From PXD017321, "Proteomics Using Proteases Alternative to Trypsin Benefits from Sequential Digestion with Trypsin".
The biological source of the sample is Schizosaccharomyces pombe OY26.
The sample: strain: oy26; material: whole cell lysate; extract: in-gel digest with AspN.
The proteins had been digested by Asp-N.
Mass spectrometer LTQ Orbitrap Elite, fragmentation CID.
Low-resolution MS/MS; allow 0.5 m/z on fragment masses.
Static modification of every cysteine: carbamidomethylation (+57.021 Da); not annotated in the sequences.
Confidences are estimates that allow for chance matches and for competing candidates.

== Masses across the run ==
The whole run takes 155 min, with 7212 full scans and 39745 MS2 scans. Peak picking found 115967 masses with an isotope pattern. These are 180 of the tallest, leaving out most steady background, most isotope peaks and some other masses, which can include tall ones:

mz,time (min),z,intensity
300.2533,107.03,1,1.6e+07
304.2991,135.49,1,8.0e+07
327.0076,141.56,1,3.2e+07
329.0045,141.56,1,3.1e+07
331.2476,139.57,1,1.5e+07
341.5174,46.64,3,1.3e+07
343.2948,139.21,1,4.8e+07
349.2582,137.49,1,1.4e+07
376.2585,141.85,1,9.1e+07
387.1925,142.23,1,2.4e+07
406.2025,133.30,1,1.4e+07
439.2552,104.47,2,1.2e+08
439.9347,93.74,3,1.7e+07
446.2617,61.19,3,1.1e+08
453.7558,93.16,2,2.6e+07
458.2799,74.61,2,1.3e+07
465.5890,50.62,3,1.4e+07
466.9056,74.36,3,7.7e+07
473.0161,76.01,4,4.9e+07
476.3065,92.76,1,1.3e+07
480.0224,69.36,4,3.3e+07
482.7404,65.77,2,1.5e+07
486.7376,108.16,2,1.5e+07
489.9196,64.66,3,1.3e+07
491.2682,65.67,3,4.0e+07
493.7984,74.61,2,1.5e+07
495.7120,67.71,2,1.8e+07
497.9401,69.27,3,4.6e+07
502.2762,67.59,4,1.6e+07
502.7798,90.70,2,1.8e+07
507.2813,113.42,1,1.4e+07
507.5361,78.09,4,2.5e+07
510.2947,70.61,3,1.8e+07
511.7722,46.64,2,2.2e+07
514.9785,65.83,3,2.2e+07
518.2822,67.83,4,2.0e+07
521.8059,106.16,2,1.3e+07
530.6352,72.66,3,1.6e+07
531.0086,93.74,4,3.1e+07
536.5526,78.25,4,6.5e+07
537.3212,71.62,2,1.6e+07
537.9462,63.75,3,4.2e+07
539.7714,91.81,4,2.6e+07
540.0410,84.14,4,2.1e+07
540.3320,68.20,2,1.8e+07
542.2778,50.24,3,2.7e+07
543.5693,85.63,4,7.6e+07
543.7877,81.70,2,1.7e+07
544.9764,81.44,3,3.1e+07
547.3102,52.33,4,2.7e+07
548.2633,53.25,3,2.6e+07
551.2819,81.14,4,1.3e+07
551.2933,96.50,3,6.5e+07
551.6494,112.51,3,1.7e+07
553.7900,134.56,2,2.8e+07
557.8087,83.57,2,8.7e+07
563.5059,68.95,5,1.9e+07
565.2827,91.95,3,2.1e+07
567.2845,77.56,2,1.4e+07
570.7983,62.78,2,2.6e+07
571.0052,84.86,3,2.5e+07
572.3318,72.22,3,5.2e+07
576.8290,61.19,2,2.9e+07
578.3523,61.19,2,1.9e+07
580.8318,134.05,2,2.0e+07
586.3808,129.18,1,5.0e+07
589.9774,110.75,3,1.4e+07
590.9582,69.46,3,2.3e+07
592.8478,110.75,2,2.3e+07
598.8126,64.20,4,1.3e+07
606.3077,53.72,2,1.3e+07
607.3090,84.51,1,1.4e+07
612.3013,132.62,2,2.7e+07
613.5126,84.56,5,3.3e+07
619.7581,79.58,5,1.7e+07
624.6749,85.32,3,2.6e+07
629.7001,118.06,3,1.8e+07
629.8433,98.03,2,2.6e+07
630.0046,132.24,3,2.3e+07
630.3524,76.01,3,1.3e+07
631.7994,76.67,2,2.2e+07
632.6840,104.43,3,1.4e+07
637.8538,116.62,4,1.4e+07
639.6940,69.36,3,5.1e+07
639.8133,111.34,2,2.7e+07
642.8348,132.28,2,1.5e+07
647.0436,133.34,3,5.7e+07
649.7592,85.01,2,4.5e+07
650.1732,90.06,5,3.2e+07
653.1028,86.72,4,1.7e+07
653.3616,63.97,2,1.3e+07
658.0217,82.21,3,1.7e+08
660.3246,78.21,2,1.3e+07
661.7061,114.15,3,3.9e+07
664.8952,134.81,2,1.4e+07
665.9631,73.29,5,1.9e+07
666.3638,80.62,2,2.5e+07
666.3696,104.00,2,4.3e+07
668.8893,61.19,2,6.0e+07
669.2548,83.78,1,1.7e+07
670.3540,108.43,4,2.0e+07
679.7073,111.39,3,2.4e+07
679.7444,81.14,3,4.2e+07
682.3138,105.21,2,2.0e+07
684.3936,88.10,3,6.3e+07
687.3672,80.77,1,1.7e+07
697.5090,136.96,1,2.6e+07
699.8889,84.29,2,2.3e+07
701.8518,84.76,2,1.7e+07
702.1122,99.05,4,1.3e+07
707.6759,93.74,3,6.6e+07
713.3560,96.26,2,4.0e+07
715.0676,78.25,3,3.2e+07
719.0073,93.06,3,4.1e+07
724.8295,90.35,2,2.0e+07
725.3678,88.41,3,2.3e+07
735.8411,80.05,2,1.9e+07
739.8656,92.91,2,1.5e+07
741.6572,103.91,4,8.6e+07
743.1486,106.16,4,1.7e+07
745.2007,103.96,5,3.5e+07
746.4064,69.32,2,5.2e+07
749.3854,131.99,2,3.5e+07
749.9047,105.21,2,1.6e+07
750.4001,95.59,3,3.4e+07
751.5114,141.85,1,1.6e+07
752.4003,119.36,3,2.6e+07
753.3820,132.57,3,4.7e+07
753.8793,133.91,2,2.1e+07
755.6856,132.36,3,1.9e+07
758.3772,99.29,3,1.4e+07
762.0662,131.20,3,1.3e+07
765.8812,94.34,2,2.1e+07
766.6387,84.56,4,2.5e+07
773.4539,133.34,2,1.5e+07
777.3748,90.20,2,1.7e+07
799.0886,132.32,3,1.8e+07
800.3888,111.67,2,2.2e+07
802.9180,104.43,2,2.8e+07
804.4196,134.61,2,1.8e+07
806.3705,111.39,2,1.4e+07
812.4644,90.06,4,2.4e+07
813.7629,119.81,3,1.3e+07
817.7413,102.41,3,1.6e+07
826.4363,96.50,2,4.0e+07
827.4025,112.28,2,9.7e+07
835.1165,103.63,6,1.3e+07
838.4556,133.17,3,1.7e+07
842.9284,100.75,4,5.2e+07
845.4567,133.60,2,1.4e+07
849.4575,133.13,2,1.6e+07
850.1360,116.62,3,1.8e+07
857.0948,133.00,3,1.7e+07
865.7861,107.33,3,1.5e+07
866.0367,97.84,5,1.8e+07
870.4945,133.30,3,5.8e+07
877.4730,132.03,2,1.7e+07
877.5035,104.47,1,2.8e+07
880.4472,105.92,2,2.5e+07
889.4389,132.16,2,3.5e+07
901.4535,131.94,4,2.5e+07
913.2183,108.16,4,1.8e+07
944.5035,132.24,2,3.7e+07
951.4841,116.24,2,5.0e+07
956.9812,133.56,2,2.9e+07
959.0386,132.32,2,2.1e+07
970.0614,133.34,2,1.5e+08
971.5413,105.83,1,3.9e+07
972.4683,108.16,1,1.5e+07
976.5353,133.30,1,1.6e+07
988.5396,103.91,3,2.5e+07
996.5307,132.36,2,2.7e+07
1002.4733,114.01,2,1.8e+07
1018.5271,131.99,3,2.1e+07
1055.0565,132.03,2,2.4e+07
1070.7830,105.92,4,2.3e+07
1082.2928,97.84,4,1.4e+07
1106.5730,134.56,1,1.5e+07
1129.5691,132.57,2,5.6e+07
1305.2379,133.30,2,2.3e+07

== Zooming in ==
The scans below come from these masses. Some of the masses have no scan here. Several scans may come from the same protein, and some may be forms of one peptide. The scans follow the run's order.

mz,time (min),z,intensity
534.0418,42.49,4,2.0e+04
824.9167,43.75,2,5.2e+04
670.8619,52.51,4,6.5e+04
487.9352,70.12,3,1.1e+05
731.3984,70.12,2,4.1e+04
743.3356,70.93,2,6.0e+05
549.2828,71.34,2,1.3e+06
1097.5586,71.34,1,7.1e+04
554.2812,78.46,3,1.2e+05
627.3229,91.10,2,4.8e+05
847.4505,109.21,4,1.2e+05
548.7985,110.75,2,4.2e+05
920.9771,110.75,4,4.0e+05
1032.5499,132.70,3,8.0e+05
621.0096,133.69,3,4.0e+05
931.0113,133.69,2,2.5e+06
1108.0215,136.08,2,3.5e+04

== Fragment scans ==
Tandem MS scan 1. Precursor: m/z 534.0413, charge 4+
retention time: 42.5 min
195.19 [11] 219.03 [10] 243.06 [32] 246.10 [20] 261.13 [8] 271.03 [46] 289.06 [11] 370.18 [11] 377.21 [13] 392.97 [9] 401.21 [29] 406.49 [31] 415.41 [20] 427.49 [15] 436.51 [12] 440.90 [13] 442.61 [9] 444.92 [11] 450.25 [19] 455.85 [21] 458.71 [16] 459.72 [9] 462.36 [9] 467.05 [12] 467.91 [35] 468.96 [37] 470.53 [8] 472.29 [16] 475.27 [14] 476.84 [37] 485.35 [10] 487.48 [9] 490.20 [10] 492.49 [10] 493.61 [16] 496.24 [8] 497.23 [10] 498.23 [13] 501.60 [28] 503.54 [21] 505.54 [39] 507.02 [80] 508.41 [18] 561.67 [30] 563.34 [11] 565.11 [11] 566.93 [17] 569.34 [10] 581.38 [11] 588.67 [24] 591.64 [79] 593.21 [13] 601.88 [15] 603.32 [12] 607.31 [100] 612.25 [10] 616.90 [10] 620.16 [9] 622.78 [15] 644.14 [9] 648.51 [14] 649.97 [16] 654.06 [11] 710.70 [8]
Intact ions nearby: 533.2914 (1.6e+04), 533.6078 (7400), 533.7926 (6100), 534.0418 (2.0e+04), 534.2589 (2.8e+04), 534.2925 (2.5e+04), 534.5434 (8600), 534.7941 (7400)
Ion assignments: -
Suggested sequence: no peptide assigned

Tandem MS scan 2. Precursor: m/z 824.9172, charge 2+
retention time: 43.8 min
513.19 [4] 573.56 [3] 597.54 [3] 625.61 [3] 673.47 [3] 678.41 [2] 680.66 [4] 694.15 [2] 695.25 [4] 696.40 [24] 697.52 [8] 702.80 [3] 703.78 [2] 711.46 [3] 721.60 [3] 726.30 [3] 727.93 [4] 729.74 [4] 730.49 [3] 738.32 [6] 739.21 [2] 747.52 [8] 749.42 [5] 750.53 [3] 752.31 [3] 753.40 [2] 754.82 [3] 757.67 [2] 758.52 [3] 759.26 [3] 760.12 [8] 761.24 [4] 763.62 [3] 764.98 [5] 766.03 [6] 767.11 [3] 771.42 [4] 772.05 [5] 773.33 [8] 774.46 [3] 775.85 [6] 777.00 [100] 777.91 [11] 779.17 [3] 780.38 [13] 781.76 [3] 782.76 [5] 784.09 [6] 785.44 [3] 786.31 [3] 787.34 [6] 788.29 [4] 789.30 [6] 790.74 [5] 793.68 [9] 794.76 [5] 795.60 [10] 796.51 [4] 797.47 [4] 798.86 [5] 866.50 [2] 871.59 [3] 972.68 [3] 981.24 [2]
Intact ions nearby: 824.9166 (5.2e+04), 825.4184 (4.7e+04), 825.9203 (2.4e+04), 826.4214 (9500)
Ion assignments: -
Suggested sequence: no confident match

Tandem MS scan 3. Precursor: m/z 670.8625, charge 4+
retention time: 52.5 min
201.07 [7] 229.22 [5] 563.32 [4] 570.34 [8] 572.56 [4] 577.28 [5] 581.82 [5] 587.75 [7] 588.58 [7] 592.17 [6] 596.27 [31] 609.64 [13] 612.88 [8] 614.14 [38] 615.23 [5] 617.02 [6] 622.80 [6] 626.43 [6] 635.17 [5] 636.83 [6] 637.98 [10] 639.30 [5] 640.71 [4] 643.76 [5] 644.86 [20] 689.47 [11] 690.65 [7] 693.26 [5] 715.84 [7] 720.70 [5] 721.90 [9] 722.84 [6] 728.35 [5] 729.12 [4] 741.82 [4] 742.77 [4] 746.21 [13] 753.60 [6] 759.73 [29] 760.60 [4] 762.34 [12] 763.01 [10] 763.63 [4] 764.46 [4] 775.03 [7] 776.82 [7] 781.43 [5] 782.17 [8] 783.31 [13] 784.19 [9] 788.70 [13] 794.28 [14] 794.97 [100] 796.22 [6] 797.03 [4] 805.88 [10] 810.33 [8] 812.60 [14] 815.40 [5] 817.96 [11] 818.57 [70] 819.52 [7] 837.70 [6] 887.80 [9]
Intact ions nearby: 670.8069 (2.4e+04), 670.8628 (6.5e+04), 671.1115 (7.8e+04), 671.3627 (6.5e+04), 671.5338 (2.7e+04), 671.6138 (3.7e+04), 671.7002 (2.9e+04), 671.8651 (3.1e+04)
Ion assignments:
y7+	815.40
y12++	689.47
y13++	746.21
y16++	887.80
y17+++	637.98
y21+++	762.34
y23+++	818.57
b2+	229.22
b12++	596.27
Suggested sequence: DIAPTSKGHALVIPKEHAAKMHELS 0.99
Source protein: Adenosine 5'-monophosphoramidase hnt1 (hnt1, O94586)

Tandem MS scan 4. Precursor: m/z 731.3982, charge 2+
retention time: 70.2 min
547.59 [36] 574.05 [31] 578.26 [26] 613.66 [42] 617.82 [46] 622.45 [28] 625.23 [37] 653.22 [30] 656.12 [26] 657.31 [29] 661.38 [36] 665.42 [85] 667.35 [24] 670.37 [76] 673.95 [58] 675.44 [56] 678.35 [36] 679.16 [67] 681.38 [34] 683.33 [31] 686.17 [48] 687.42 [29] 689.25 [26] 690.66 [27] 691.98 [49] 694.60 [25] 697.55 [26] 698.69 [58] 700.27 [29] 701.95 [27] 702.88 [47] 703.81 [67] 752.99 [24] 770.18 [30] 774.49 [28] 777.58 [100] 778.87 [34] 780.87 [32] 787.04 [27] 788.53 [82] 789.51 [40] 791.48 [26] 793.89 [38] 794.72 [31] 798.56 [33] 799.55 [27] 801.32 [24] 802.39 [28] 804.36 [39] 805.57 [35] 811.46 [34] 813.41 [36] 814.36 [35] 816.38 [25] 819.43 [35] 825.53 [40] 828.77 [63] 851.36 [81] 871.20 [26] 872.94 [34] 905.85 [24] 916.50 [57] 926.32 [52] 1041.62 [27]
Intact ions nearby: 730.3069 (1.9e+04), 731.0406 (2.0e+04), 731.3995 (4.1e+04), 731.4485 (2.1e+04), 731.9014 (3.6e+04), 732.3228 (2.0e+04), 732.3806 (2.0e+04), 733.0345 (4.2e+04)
Ion assignments:
y6+	675.44
y7+	788.53
y8+	916.50
y10++	574.05
b6-NH3+ or y6-H2O+	657.31
y7+ iso1	789.51
Suggested sequence: DSITEKLQRTAIS 0.99
Source protein: Large subunit GTPase 1 (lsg1, Q10190)

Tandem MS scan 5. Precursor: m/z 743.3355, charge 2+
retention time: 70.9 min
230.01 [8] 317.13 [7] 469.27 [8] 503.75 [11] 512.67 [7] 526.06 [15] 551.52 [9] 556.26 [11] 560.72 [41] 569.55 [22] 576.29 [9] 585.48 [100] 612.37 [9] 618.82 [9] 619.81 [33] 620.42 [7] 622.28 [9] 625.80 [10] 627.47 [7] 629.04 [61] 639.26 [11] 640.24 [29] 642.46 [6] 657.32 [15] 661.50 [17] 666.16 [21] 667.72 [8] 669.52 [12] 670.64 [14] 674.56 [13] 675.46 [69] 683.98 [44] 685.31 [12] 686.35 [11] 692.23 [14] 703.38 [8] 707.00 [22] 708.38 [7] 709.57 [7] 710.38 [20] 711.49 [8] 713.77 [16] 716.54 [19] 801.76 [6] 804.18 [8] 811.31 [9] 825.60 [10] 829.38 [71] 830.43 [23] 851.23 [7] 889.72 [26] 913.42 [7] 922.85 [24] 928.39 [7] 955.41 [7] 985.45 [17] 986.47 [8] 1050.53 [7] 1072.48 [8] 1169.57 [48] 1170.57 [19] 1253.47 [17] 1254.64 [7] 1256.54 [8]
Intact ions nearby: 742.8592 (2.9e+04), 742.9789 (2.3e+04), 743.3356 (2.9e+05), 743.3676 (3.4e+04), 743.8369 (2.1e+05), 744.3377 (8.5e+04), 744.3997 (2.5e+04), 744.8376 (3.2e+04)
Ion assignments:
y5+	556.26
y7+	829.38
y8+	928.39
y9+	985.45
y10+	1072.48
y11+	1169.57
y11++	585.48
y12+	1256.54
y12++	629.04
b2+	230.01
b3+	317.13
b7+	657.32
b12+	1253.47
b12++	627.47
b13++	683.98
y12-H2O++	619.81
b7-H2O+	639.26
b7-NH3+	640.24
b9-NH3+	913.42
b10-NH3+	1050.53
y7+ iso1	830.43
y9+ iso1	986.47
y11+ iso1	1170.57
b12+ iso1	1254.64
Suggested sequence: DNSPSGVCIHGELT 0.99
Source protein: Probable acid phosphatase SPBC4.06 (SPBC4.06, Q9USS6)

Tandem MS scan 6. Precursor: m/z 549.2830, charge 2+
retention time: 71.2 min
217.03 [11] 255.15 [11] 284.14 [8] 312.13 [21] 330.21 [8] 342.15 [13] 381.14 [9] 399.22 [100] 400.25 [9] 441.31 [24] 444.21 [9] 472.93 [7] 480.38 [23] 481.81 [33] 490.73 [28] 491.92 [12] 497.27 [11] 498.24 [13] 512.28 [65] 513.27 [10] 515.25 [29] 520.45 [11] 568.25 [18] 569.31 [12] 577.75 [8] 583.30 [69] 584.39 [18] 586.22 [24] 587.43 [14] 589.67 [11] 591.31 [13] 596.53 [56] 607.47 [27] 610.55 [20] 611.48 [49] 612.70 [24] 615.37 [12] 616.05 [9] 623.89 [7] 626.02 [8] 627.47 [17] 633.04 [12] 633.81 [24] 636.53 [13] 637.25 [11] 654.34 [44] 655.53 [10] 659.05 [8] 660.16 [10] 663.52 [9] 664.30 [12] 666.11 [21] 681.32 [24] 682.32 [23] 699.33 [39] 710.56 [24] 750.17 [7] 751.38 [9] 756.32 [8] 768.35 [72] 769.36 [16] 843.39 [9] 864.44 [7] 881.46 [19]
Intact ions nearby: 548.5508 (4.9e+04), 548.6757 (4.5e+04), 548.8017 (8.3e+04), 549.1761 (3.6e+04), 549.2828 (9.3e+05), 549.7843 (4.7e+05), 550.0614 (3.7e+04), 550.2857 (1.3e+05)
Ion assignments:
y2+	255.15
y3+	342.15
y4+	399.22
y5+	512.28
y6+	583.30
y7+	654.34
y8+	768.35
y9+	881.46
y9++	441.31
b2+	217.03
b3+	330.21
b4+	444.21
b5+	515.25
b6+	586.22
b7+	699.33
b8+	756.32
b9+	843.39
y4-H2O+	381.14
y8-NH3+	751.38
y9-NH3+	864.44
b3-H2O+	312.13
b5-H2O+	497.27
b5-NH3+	498.24
b6-H2O+	568.25
b7-H2O+	681.32
y4+ iso1	400.25
y5+ iso1	513.27
y6+ iso1	584.39
y7+ iso1	655.53
y8+ iso1	769.36
Suggested sequence: DTINAAIGSHV 0.99
Source protein: Probable acid phosphatase SPBC4.06 (SPBC4.06, Q9USS6)

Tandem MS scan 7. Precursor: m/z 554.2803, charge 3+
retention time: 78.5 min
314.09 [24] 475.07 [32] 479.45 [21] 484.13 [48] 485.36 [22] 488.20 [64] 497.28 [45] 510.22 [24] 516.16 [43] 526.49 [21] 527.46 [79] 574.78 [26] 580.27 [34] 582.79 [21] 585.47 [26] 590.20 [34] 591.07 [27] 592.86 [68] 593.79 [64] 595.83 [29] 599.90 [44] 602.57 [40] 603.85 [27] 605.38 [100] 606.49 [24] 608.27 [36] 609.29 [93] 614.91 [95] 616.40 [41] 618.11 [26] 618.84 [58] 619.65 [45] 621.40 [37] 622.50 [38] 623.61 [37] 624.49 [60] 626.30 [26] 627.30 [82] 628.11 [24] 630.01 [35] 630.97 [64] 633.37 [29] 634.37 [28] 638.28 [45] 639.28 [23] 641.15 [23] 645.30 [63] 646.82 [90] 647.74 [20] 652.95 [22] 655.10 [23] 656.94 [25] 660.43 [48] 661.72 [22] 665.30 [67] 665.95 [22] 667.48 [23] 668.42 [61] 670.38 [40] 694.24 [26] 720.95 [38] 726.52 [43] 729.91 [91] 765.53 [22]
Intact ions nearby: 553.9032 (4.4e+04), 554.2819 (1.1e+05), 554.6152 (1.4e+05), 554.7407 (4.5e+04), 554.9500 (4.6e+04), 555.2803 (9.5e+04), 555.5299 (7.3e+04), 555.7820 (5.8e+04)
Ion assignments:
y6+	668.42
y12++	665.30
y13++	729.91
b9++	497.28
b14++	765.53
b3-H2O+	314.09
y4+ or y9++	484.13
Suggested sequence: DSEILHNPSLANTHL 0.90
Source protein: [Pyruvate dehydrogenase (acetyl-transferring)] kinase, mitochondrial (pkp1, Q9P6P9)

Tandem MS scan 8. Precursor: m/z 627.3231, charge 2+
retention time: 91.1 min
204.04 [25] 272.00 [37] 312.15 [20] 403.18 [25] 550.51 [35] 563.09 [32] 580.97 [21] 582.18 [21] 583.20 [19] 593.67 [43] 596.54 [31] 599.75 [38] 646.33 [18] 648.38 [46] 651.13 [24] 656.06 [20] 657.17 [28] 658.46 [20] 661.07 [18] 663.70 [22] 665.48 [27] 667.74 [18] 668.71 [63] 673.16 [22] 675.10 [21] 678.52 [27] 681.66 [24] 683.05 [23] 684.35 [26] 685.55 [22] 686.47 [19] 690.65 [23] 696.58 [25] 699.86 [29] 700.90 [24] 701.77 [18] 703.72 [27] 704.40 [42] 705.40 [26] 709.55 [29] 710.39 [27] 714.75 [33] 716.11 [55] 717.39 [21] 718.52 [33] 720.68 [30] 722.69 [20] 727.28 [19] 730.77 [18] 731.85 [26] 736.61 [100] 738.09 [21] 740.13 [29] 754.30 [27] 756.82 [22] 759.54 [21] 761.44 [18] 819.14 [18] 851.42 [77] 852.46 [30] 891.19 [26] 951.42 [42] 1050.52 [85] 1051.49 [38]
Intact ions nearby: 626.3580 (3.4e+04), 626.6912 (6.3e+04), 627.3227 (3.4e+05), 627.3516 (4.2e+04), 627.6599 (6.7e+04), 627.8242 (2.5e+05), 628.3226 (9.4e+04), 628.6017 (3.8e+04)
Ion assignments:
y2+	204.04
y6+	704.40
y7+	851.42
y9++	563.09
b3+	403.18
b7+	951.42
b8+	1050.52
b2-H2O+	272.00
y7+ iso1	852.46
b8+ iso1	1051.49
Suggested sequence: [Acetyl]-SCIFCKIVKG 0.99
Source protein: Adenosine 5'-monophosphoramidase hnt1 (hnt1, O94586)

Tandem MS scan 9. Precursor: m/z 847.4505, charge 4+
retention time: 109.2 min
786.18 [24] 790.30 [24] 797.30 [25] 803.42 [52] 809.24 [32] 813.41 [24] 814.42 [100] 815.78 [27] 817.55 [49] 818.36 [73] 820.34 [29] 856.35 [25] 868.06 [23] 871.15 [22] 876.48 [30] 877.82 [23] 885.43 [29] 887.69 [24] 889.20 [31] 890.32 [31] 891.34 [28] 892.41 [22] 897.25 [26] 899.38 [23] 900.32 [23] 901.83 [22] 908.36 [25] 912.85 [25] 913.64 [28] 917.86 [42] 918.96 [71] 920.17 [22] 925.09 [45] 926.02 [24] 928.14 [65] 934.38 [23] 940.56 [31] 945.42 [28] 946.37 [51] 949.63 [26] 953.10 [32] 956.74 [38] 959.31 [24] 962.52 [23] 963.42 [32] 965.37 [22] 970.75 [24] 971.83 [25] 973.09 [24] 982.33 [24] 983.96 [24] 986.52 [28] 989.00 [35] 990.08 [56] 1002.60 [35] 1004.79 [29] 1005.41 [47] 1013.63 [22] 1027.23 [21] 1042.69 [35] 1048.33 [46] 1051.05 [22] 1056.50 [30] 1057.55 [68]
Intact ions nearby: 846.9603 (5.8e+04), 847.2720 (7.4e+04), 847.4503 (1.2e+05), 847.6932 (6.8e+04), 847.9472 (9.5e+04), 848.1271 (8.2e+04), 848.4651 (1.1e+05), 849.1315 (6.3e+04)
Ion assignments: -
Suggested sequence: unidentified

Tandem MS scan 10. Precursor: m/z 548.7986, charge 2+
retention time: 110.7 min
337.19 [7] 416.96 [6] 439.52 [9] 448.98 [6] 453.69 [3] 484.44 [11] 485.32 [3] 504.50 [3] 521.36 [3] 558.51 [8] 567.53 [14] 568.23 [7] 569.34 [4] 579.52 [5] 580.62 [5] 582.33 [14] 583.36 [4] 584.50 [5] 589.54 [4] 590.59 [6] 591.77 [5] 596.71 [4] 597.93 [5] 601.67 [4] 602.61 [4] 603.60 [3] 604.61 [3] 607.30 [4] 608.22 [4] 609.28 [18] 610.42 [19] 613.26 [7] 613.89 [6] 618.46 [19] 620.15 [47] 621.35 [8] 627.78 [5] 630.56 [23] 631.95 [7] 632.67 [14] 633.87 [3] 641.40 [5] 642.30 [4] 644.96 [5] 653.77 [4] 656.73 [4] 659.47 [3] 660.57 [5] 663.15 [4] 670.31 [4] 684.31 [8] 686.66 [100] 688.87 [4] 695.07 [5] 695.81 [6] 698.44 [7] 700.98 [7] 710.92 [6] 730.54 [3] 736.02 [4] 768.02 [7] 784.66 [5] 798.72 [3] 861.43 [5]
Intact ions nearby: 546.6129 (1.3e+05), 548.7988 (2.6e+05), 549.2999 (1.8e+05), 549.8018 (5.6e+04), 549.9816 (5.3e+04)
Ion assignments: -
Suggested sequence: unidentified

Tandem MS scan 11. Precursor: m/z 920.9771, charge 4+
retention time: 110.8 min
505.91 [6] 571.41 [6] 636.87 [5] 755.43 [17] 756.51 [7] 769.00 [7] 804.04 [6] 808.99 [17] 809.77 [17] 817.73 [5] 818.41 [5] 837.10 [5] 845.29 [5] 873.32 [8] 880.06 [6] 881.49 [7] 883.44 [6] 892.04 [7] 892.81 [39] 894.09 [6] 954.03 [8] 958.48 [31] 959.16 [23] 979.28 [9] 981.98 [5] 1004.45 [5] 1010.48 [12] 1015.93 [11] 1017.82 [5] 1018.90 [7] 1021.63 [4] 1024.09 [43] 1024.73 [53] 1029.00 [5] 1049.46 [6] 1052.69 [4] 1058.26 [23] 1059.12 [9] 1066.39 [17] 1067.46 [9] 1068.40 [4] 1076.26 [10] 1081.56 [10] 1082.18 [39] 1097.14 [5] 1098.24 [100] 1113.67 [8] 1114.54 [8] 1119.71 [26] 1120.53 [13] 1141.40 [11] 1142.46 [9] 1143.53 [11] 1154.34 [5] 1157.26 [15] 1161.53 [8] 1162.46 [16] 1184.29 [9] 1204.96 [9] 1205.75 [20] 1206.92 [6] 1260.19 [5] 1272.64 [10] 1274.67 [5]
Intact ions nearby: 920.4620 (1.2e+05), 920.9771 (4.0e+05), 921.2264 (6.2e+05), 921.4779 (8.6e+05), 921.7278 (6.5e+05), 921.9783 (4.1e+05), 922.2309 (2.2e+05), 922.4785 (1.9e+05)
Ion assignments:
y7+	755.43
y9+	979.28
y10+	1066.39
y16++	873.32
y18++	958.48
y19++	1024.09
y21++	1161.53
y22++	1204.96
y32+++	1157.26
b9+	881.49
b10+	1010.48
b10++	505.91
b11+	1141.40
b11++	571.41
b12+	1272.64
b12++	636.87
b16++	883.44
y15++ or b15-H2O++	808.99
y8+ or y17-H2O++	892.81
b20++ or y30+++	1081.56
y7+ iso1	756.51
y10+ iso1	1067.46
b11+ iso1	1142.46
Suggested sequence: DPLLAGRASEMMSQFMNGQPVRVVSSHPRLSGLL 0.99
Source protein: Probable acid phosphatase SPBC4.06 (SPBC4.06, Q9USS6)

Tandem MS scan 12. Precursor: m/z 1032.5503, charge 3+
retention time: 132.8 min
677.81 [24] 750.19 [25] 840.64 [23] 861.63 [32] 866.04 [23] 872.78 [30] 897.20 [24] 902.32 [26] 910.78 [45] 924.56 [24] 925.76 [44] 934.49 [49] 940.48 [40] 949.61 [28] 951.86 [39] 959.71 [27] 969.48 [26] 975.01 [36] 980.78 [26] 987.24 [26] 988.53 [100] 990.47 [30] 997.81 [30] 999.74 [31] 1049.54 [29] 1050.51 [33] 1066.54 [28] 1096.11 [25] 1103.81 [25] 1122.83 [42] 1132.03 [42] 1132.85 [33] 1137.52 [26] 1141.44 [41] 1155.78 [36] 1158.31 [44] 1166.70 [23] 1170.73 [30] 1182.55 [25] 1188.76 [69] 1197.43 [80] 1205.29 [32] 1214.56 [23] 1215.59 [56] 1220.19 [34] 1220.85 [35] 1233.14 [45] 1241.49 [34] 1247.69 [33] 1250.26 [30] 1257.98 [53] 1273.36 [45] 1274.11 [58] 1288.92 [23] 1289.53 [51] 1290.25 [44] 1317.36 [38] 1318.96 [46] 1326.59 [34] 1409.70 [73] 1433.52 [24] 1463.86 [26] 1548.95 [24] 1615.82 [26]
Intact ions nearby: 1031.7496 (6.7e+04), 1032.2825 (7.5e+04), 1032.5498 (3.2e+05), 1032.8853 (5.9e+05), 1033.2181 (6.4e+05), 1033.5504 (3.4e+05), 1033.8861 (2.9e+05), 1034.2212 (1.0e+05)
Ion assignments:
y18++	959.71
b8+	1050.51
b12+	1463.86
b15++	910.78
b18++	1066.54
b23++	1317.36
b25++	1409.70
y23++ or b22++	1274.11
Suggested sequence: [Acetyl]-SCIFCKIVKGDIPCVKLAETALSLAFL 0.85
Source protein: Adenosine 5'-monophosphoramidase hnt1 (hnt1, O94586)

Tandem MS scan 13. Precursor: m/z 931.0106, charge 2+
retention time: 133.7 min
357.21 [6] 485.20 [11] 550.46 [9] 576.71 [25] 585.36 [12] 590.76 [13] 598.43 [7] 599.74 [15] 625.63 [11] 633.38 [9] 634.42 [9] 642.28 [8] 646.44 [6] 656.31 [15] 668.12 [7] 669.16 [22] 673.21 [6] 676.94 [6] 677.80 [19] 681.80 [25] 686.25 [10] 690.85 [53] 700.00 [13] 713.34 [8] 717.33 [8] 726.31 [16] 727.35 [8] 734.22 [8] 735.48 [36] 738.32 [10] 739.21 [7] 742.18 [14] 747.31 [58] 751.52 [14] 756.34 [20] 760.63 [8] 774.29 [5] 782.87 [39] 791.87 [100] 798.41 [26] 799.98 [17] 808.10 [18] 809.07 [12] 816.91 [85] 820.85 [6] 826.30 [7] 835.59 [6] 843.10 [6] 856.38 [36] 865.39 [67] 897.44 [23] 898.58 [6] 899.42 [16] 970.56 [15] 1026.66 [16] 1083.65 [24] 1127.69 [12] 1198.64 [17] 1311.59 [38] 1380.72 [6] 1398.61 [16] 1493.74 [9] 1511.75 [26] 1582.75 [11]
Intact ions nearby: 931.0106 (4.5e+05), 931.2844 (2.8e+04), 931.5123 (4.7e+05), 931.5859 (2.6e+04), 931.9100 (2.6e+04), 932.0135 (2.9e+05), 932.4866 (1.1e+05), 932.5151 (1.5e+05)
Ion assignments:
y5+	550.46
y7+	734.22
y8+	835.59
y15++	816.91
b5+	585.36
b6+	713.34
b7+	826.30
b8+	897.44
b9+	1026.66
b10+	1127.69
b11+	1198.64
b11++	599.74
b12+	1311.59
b12++	656.31
b13+	1398.61
b13++	700.00
b14+	1511.75
b14++	756.34
b15+	1582.75
b15++	791.87
b16++	865.39
y6-NH3+	646.44
b13-H2O+	1380.72
b14-H2O+	1493.74
a7+	798.41
b8+ iso1	898.58
Suggested sequence: DIPCVKLAETALSLAFL 0.99
Source protein: Adenosine 5'-monophosphoramidase hnt1 (hnt1, O94586)

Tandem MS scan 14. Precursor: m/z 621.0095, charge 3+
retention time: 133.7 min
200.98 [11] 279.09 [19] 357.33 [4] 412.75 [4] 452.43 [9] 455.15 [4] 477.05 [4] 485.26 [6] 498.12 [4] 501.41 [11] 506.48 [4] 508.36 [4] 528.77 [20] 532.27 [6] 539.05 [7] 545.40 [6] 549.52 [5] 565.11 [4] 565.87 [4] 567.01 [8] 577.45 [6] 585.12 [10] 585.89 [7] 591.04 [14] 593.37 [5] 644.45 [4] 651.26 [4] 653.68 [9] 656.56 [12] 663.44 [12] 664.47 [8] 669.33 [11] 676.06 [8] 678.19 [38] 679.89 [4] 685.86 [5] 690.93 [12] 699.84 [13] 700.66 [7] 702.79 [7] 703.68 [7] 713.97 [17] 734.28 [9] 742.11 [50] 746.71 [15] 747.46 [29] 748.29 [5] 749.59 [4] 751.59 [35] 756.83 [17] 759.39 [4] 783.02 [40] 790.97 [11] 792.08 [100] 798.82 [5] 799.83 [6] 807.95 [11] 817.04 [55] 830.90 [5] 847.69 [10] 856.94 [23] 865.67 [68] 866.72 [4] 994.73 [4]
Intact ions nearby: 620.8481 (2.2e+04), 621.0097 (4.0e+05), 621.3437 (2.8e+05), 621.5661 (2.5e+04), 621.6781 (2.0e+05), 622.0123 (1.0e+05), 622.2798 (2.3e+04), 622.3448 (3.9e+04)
The same neutral mass as scan 13, at another charge and at about the same time. Shared peaks include that scan's b5+, b12++, b13++, b14++, b15++, b16++, y7+ and y15++.
Ion assignments:
y2+	279.09
y6+	663.44
y7+	734.28
y15++	817.04
b5+	585.12
b12++	656.56
b13++	699.84
b14++	756.83
b15++	792.08
b16++	865.67
y5-H2O+	532.27
y15-H2O++	807.95
b13-H2O++	690.93
b14-H2O++	747.46
b15-H2O++	783.02
a2+	200.98
b16-NH3++ or b16-H2O++	856.94
Suggested sequence: DIPCVKLAETALSLAFL 0.80; or PCVKLAETALSLAFLDI 0.20
Source protein: Adenosine 5'-monophosphoramidase hnt1 (hnt1, O94586), if the peptide is right

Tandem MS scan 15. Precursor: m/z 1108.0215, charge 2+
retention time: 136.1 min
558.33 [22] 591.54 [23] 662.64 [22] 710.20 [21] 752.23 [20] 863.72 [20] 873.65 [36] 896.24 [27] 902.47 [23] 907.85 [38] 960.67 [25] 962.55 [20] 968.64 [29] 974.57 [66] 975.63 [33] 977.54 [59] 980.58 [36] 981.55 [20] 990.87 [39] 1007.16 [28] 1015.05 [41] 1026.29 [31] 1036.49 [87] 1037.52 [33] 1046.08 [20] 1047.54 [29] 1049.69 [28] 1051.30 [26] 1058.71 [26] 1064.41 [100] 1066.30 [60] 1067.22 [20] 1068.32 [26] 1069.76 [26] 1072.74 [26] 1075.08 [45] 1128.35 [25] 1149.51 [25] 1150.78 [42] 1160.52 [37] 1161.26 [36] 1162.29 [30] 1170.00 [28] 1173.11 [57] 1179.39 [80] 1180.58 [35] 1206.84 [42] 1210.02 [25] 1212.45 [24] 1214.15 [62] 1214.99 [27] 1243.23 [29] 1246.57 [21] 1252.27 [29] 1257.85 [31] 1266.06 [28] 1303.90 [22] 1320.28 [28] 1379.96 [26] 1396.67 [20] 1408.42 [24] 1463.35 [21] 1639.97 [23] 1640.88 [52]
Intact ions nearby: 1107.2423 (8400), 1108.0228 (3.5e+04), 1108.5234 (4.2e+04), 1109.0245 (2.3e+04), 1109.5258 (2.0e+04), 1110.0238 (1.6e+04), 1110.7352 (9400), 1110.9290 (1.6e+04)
Ion assignments:
y9+	1036.49
y10+	1149.51
y14+	1639.97
b9+	1066.30
b10+	1179.39
y5-H2O+ or b5-H2O+	558.33
y9+ iso1	1037.52
b9+ iso1	1067.22
b10+ iso1	1180.58
Suggested sequence: DDESEPMYVLPLYSLLTTE 0.45
Source protein: Putative ATP-dependent RNA helicase PB1A10.06c (SPAPB1A10.06c, Q9HDY4), if the peptide is right

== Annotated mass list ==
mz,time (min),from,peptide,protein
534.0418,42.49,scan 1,unknown,-
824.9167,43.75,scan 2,unknown,-
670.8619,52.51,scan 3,DIAPTSKGHALVIPKEHAAKMHELS,hnt1
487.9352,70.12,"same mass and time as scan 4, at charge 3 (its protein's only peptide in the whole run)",DSITEKLQRTAIS,lsg1 (rests on one peptide)
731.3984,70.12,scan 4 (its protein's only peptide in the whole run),DSITEKLQRTAIS,lsg1 (rests on one peptide)
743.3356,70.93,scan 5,DNSPSGVCIHGELT,SPBC4.06
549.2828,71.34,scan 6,DTINAAIGSHV,SPBC4.06
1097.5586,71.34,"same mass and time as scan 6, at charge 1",DTINAAIGSHV,SPBC4.06
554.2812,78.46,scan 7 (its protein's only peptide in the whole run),DSEILHNPSLANTHL,pkp1 (rests on one peptide)
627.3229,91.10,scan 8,[Acetyl]-SCIFCKIVKG,hnt1
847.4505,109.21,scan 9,unknown,-
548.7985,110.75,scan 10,unknown,-
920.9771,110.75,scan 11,DPLLAGRASEMMSQFMNGQPVRVVSSHPRLSGLL,SPBC4.06
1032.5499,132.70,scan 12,[Acetyl]-SCIFCKIVKGDIPCVKLAETALSLAFL,hnt1
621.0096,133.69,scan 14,DIPCVKLAETALSLAFL (uncertain),"hnt1, if the peptide is right"
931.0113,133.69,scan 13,DIPCVKLAETALSLAFL,hnt1
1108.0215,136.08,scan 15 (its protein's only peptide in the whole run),DDESEPMYVLPLYSLLTTE (only a guess),"SPAPB1A10.06c, if the peptide is right (rests on one peptide)"

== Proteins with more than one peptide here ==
- Scans 3, 8, 12 and 13: 4 peptides of Adenosine 5'-monophosphoramidase hnt1 (hnt1, O94586). These scans cover residues 2-53 of its 133 residues. Scan 14 may belong here too.
- Scans 5, 6 and 11: 3 peptides of Probable acid phosphatase SPBC4.06 (SPBC4.06, Q9USS6). These scans cover residues 96-109 and 214-258 of its 462 residues.